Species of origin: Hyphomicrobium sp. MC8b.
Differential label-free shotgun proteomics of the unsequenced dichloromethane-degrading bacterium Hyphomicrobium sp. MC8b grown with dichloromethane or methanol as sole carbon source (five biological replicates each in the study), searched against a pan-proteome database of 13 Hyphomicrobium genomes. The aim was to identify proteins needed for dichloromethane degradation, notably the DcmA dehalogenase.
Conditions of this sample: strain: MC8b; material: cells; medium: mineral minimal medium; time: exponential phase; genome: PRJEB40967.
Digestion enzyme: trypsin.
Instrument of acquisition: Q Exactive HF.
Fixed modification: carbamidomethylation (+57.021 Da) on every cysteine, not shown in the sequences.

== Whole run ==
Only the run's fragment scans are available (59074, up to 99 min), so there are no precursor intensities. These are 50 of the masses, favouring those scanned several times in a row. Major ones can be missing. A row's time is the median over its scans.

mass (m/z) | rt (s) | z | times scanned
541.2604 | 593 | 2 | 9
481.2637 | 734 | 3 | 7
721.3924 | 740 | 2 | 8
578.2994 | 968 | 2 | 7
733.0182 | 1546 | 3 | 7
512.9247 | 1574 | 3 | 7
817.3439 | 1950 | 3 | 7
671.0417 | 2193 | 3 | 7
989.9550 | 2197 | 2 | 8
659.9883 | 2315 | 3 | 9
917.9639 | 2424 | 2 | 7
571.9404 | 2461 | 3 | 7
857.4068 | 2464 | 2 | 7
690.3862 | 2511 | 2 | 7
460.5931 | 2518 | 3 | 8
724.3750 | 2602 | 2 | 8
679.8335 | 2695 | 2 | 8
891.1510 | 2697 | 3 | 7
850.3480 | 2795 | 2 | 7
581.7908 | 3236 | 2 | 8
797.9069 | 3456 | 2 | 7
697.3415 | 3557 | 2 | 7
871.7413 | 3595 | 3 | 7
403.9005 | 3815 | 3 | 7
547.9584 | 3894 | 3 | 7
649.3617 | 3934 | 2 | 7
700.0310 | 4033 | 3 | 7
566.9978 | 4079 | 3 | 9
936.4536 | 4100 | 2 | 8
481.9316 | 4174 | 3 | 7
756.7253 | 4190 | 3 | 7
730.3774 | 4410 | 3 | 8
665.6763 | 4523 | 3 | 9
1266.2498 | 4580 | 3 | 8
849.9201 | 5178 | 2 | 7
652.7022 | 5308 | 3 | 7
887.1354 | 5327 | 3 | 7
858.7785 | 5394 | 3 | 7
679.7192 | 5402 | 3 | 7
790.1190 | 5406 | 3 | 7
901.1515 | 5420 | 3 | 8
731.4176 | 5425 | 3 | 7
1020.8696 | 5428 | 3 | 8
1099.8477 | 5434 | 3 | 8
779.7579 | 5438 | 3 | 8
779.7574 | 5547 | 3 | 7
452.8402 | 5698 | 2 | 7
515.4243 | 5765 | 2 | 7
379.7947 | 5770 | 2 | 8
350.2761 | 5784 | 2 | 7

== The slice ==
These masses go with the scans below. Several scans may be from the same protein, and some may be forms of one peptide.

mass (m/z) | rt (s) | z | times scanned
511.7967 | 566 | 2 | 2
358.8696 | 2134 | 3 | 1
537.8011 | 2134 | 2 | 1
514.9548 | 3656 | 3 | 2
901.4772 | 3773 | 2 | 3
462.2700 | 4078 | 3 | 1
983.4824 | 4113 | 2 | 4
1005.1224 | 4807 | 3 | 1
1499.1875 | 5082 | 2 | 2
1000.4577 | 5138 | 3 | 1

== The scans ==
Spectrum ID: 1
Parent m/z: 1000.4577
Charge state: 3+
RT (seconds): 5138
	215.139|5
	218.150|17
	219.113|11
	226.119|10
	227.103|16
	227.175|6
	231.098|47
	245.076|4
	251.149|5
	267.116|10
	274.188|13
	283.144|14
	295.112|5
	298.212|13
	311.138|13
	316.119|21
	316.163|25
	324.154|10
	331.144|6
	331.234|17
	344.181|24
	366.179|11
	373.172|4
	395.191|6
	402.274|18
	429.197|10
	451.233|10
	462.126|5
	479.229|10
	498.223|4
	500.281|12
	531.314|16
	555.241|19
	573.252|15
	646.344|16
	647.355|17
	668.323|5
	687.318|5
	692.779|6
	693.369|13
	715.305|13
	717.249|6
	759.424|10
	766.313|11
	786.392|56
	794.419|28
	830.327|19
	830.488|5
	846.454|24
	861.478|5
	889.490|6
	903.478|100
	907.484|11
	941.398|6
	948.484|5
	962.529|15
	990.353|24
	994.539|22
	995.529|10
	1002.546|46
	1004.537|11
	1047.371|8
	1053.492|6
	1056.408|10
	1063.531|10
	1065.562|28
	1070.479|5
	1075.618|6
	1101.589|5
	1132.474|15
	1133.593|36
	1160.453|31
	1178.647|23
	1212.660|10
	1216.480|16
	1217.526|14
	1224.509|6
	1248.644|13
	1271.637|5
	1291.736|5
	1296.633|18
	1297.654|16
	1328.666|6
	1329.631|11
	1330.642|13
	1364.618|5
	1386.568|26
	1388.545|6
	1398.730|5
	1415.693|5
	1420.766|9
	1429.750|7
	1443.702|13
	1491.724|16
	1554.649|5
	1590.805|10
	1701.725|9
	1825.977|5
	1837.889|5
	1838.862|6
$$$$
Leading candidate: GLCN[+0.9840]GEYDHLPEPAFYMVGSIDEAIAK at M+2
Reliability: good
Annotation: 218.150: y2, 316.163: PAF internal, 324.154: PEP internal, 331.144: b3, 331.234: y3, 366.179: DHL internal, 373.172: GSID internal, 395.191: PEPA internal, 402.274: y4, 429.197: IDEA internal, 462.126: CN[+0.9840]GE internal, 479.229: PAFY internal, 531.314: y5, 646.344: y6, 759.424: y7, 846.454: y8, 903.478: y9, 1002.546: y10, 1047.371: b9, 1132.474: a10, 1133.593: y11, 1160.453: b10, 1296.633: y12, 1386.568: b12, 1443.702: y13, 1554.649: b14, 1701.725: b15, 1837.889: y17

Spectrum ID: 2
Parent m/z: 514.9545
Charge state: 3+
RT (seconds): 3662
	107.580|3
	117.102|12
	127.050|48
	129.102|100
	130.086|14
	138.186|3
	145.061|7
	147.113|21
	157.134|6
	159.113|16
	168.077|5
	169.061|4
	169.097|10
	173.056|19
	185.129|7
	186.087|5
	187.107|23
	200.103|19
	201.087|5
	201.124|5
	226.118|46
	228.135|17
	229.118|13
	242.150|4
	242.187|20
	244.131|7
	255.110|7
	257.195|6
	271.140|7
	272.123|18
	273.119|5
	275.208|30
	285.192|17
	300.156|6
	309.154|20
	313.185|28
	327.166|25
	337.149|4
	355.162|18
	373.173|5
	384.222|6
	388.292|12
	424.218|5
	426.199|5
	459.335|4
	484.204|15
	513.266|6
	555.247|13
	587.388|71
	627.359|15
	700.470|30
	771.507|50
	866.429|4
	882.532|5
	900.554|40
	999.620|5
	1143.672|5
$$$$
Leading candidate: no confident match

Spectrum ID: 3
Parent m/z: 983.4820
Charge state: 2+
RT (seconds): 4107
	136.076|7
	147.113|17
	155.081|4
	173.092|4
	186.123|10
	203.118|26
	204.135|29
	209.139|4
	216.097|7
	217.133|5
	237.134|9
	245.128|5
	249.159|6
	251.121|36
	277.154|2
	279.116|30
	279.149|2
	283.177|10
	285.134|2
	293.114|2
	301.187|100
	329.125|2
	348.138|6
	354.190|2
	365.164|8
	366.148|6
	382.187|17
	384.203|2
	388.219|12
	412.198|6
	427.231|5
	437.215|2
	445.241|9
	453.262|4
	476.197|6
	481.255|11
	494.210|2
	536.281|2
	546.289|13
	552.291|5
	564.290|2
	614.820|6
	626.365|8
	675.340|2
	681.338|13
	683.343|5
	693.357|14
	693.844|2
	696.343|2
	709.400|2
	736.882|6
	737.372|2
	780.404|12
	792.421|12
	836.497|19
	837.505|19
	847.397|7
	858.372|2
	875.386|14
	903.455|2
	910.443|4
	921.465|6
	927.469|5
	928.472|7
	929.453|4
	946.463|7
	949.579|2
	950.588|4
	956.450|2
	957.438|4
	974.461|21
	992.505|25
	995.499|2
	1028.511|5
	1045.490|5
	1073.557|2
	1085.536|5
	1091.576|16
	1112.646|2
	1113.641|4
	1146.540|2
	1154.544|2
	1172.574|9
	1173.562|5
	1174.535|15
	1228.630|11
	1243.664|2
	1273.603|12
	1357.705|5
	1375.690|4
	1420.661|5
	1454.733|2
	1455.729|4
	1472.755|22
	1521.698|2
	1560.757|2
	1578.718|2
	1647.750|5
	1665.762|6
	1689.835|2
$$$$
Leading candidate: FMSQPFHVAEVFTGSPGK
Reliability: firm
Annotation: 147.113: y1, 155.081: PG internal, 186.123: y2-H2O, 204.135: y2, 209.139: HV-CO internal, 216.097: SQ internal, 217.133: PF-CO internal, 237.134: HV internal, 245.128: PF internal, 251.121: a2, 279.116: b2, 283.177: y3-H2O, 285.134: FH internal, 301.187: y3, 348.138: b3-H2O, 366.148: b3, 382.187: PFH internal, 384.203: FHV internal, 388.219: y4, 427.231: y5-H2O, 437.215: HVAE internal, 445.241: y5, 476.197: b4-H2O, 481.255: PFHV internal, 494.210: b4, 546.289: y6, 552.291: PFHVA internal, 614.820: y12++, 675.340: y7-H2O, 681.338: PFHVAE internal, 693.357: y7, 736.882: y14++, 792.421: y8, 847.397: a7, 875.386: b7, 903.455: y9-H2O, 921.465: y9, 946.463: a8, 956.450: b8-H2O, 957.438: b8-NH3, 974.461: b8, 992.505: y10, 1045.490: b9, 1073.557: y11-H2O, 1091.576: y11, 1146.540: a10, 1174.535: b10, 1228.630: y12, 1273.603: b11, 1375.690: y13, 1420.661: b12, 1454.733: y14-H2O, 1455.729: y14-NH3, 1472.755: y14, 1647.750: b15-H2O, 1665.762: b15

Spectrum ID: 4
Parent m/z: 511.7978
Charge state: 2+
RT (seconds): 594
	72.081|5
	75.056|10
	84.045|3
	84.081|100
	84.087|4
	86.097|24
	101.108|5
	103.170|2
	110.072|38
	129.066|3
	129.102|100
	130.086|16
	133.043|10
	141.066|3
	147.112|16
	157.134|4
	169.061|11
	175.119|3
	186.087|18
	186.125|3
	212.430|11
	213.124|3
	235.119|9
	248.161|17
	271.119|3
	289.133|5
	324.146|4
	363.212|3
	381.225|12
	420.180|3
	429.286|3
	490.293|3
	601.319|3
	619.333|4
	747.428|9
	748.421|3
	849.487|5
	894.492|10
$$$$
Leading candidate: KFKELETK
Reliability: firm
Annotation: 84.045: E-H2O immonium, 84.081: K-NH3 immonium, 86.097: L/I immonium, 101.108: a1, 129.102: y1-H2O, 130.086: y1-NH3, 147.112: y1, 248.161: y2, 490.293: y4, 601.319: y5-H2O, 619.333: y5, 747.428: y6, 894.492: y7

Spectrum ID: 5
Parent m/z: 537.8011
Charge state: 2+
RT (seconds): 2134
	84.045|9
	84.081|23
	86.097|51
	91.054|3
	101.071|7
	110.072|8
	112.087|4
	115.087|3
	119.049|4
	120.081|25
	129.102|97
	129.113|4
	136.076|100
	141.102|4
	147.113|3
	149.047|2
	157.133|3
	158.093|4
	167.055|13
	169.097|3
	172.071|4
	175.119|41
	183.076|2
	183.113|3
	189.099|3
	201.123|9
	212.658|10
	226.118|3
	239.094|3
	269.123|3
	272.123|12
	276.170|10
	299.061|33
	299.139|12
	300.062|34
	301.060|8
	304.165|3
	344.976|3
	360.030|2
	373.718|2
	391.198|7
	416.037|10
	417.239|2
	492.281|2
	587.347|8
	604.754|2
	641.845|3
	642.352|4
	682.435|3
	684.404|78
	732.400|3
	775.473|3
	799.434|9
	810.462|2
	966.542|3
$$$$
Leading candidate: FKDPGLLER
Reliability: good
Annotation: 84.045: E-H2O immonium, 84.081: K-NH3 immonium, 86.097: L/I immonium, 112.087: R-NH3 immonium, 120.081: F immonium, 129.113: R immonium, 158.093: y1-NH3, 175.119: y1, 276.170: b2, 304.165: y2, 391.198: b3, 417.239: y3, 587.347: y5, 684.404: y6, 799.434: y7

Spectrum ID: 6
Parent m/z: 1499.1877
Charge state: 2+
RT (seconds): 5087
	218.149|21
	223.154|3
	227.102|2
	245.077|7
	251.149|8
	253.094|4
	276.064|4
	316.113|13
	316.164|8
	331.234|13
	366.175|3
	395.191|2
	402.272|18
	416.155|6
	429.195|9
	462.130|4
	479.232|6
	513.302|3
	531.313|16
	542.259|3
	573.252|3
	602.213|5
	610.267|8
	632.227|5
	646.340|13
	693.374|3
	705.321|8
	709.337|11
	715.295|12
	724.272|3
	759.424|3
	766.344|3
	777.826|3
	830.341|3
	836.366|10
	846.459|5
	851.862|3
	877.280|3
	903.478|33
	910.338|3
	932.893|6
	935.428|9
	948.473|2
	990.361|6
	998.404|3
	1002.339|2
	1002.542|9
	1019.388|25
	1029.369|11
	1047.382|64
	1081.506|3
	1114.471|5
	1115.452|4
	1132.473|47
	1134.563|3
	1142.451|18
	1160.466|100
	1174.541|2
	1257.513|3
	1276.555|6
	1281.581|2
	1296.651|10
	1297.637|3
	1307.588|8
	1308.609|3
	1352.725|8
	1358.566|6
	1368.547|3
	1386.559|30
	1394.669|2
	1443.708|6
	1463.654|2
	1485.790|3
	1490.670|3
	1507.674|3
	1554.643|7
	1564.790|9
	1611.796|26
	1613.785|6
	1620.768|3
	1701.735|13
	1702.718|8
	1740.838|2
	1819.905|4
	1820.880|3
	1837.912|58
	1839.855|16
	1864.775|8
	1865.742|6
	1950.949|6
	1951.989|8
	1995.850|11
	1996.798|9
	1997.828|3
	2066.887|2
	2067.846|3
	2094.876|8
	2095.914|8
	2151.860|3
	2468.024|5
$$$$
Leading candidate: GLCN[+0.9840]GEYDHLPEPAFYMVGSIDEAIAK
Reliability: good
Annotation: 218.149: y2, 223.154: HL-CO internal, 227.102: PE internal, 245.077: DE internal, 251.149: HL internal, 253.094: DH internal, 276.064: CN[+0.9840] internal, 316.113: DEA internal, 316.164: PAF internal, 331.234: y3, 366.175: DHL internal, 395.191: PEPA internal, 402.272: y4, 416.155: YDH internal, 429.195: IDEA internal, 462.130: CN[+0.9840]GE internal, 479.232: PAFY internal, 513.302: y5-H2O, 531.313: y5, 542.259: PEPAF internal, 610.267: PAFYM internal, 632.227: b6, 646.340: y6, 705.321: PEPAFY internal, 709.337: PAFYMV internal, 759.424: y7, 777.826: b14++, 846.459: y8, 903.478: y9, 910.338: b8, 932.893: b16++, 998.404: b17++, 1002.542: y10, 1019.388: a9, 1029.369: b9-H2O, 1047.382: b9, 1132.473: a10, 1142.451: b10-H2O, 1160.466: b10, 1257.513: b11, 1296.651: y12, 1358.566: a12, 1368.547: b12-H2O, 1386.559: b12, 1443.708: y13, 1490.670: precursor-NH3++, 1554.643: b14, 1611.796: y15, 1701.735: b15, 1740.838: y16, 1819.905: y17-H2O, 1820.880: y17-NH3, 1837.912: y17, 1864.775: b16, 1995.850: b17, 2066.887: a18, 2094.876: b18

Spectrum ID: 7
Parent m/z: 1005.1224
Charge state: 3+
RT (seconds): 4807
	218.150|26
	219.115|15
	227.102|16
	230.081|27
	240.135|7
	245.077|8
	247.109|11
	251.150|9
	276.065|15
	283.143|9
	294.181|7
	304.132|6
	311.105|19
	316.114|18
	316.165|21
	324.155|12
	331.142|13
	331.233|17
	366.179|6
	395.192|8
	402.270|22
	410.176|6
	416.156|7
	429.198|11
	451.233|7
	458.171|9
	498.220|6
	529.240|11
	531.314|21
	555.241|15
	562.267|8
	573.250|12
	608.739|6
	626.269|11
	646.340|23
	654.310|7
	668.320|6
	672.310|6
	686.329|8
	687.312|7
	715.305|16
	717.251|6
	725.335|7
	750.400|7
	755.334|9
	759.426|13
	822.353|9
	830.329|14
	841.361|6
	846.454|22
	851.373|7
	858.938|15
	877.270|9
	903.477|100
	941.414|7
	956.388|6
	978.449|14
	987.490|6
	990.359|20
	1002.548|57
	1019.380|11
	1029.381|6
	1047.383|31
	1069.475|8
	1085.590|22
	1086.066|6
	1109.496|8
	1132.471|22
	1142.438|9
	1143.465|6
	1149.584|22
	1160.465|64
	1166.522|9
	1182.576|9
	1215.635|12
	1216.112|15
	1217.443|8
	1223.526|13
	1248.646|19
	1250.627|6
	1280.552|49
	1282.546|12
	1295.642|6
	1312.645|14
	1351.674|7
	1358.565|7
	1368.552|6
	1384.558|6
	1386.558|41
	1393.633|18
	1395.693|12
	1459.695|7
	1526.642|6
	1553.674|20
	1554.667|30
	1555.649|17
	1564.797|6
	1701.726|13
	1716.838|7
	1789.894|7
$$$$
Relative to scan 6, this peptide measures about 15.98 Da heavier. Recurring here: scan 6's y3, y4, y5, y6, y7, y8, y9 and y10. Moved by the same mass: that scan's y12 to 1312.645, y13 to 1459.695.
Leading candidate: GLCN[+0.9840]GEYDHLPEPAFYM[+15.9949]VGSIDEAIAK
Reliability: good
Annotation: 218.150: y2, 219.115: M[+15.9949]V-CO internal, 227.102: PE internal, 245.077: DE internal, 247.109: M[+15.9949]V internal, 251.150: HL internal, 276.065: CN[+0.9840] internal, 304.132: M[+15.9949]VG internal, 311.105: YM[+15.9949] internal, 316.114: DEA internal, 316.165: PAF internal, 324.155: PEP internal, 331.142: b3, 331.233: y3, 366.179: DHL internal, 395.192: PEPA internal, 402.270: y4, 410.176: YM[+15.9949]V internal, 416.156: YDH internal, 429.198: IDEA internal, 458.171: FYM[+15.9949] internal, 529.240: YDHL internal, 531.314: y5, 646.340: y6, 725.335: PAFYM[+15.9949]V internal, 759.426: y7, 846.454: y8, 851.373: b15++, 903.477: y9, 1002.548: y10, 1029.381: b9-H2O, 1047.383: b9, 1085.590: y11-CH4SO, 1132.471: a10, 1149.584: y11, 1160.465: b10, 1182.576: y21-H2O++, 1248.646: y12-CH4SO, 1312.645: y12, 1358.565: a12, 1368.552: b12-H2O, 1386.558: b12, 1459.695: y13, 1554.667: b14, 1701.726: b15, 1789.894: y17-CH4SO

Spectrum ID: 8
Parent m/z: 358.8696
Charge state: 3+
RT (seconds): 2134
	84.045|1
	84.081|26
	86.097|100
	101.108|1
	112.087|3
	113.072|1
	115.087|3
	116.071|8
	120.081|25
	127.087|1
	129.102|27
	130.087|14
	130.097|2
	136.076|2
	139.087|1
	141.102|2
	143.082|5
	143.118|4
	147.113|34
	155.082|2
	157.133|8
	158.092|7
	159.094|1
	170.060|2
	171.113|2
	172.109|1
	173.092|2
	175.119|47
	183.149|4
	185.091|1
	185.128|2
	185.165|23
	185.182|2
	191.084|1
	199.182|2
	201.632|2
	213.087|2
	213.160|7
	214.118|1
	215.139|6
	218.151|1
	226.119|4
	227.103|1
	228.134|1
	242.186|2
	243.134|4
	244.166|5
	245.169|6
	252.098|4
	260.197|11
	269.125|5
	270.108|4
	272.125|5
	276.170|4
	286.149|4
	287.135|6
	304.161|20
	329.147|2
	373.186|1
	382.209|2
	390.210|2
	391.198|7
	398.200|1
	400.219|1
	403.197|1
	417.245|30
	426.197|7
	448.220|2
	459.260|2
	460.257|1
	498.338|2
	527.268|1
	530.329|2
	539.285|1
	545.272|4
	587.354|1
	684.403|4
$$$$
Same neutral mass as scan 5, at another charge and at about the same time. Recurring here: scan 5's b2, b3, y1, y2, y3, y5 and y6.
Leading candidate: FKDPGLLER
Reliability: firm
Annotation: 84.045: E-H2O immonium, 84.081: K-NH3 immonium, 86.097: L/I immonium, 101.108: K immonium, 112.087: R-NH3 immonium, 120.081: F immonium, 127.087: PG-CO internal, 143.118: GL-CO internal, 155.082: PG internal, 158.092: y1-NH3, 159.094: y1-NH3 13C, 171.113: GL internal, 175.119: y1, 185.091: DP-CO internal, 213.087: DP internal, 215.139: LE-CO internal, 243.134: LE internal, 270.108: DPG internal, 276.170: b2, 286.149: y2-H2O, 287.135: y2-NH3, 304.161: y2, 373.186: b3-H2O, 391.198: b3, 398.200: KDPG internal, 400.219: y7++, 417.245: y3, 530.329: y4, 545.272: b5, 587.354: y5, 684.403: y6

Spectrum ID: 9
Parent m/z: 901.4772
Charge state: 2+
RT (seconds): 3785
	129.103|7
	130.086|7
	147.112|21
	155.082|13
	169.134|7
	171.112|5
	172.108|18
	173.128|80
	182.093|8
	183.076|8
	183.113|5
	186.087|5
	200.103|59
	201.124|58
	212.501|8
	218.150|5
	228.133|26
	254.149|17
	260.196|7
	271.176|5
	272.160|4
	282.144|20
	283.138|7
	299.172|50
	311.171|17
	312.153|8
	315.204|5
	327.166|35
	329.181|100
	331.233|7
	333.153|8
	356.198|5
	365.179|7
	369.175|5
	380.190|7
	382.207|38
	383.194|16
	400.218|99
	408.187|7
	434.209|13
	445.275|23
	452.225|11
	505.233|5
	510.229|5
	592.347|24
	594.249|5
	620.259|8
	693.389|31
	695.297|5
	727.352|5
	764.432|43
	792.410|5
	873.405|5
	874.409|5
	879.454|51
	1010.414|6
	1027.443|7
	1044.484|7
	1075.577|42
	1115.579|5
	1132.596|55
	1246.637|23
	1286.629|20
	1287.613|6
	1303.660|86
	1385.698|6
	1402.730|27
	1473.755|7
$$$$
Leading candidate: TVQAVGNGPVDATFNAIK
Reliability: firm
Annotation: 129.103: y1-H2O, 130.086: y1-NH3, 147.112: y1, 155.082: GP internal, 171.112: AV internal, 172.108: QA-CO internal, 173.128: a2, 183.113: b2-H2O, 186.087: NA internal, 200.103: QA internal, 201.124: b2, 228.133: VQ internal, 254.149: GPV internal, 260.196: y2, 299.172: VQA internal, 311.171: b3-H2O, 312.153: b3-NH3, 329.181: b3, 331.233: y3, 333.153: FNA internal, 369.175: GPVD internal, 382.207: b4-H2O, 383.194: b4-NH3, 400.218: b4, 445.275: y4, 592.347: y5, 693.389: y6, 764.432: y7, 792.410: y16-H2O++, 879.454: y8, 1075.577: y10, 1115.579: y11-NH3, 1132.596: y11, 1246.637: y12, 1286.629: y13-NH3, 1303.660: y13, 1385.698: y14-NH3, 1402.730: y14, 1473.755: y15

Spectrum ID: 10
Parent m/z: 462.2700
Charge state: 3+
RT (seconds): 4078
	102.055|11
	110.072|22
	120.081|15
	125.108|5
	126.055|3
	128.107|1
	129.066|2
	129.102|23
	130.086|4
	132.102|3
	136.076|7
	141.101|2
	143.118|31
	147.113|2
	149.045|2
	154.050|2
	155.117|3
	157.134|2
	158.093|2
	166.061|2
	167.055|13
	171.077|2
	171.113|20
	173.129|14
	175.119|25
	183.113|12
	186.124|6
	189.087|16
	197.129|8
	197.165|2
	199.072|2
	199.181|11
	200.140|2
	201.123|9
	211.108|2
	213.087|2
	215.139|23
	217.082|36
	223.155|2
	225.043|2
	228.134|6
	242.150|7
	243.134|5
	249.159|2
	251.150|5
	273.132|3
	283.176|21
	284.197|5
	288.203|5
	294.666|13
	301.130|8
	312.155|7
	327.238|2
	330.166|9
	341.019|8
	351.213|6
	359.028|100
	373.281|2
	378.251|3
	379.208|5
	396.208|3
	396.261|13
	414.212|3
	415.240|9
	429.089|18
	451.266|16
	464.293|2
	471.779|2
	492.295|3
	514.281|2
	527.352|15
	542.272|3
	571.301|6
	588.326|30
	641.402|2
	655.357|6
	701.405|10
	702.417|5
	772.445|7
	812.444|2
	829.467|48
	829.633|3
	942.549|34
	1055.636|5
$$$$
Leading candidate: LSEILGAIHYLR
Reliability: firm
Annotation: 102.055: E immonium, 110.072: H immonium, 136.076: Y immonium, 158.093: y1-NH3, 173.129: a2, 175.119: y1, 183.113: b2-H2O, 201.123: b2, 242.150: LGA internal, 284.197: ILG internal, 288.203: y2, 294.666: y4++, 312.155: b3-H2O, 330.166: b3, 379.208: GAIH internal, 414.212: IHY internal, 415.240: y7++, 451.266: y3, 471.779: y8++, 571.301: y4-NH3, 588.326: y4, 701.405: y5, 772.445: y6, 812.444: y7-NH3, 829.467: y7, 942.549: y8, 1055.636: y9

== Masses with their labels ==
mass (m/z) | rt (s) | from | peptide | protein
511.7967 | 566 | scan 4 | KFKELETK | rnc
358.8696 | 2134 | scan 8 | FKDPGLLER | rnc
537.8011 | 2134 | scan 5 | FKDPGLLER | rnc
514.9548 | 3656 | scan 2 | unknown | -
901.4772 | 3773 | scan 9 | TVQAVGNGPVDATFNAIK | -
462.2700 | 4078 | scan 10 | LSEILGAIHYLR | TIGR02301 family protein (N0BB96)
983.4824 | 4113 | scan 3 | FMSQPFHVAEVFTGSPGK | atpD
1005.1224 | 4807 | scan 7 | GLCN[+0.9840]GEYDHLPEPAFYM[+15.9949]VGSIDEAIAK | atpD
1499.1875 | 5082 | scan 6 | GLCN[+0.9840]GEYDHLPEPAFYMVGSIDEAIAK | atpD
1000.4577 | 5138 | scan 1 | GLCN[+0.9840]GEYDHLPEPAFYMVGSIDEAIAK at M+2 | atpD

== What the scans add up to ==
- Scans 1, 3, 6 and 7: 2 peptides of ATP synthase subunit beta (atpD, A0A1I7NTC5, Hyphomicrobium facile). These scans cover residues 413-430 and 443-469 of its 477 residues.
- Scans 4, 5 and 8: 2 peptides of Ribonuclease 3 (rnc, N0BEH9, Hyphomicrobium denitrificans). These scans cover residues 6-13 and 18-26 of its 235 residues.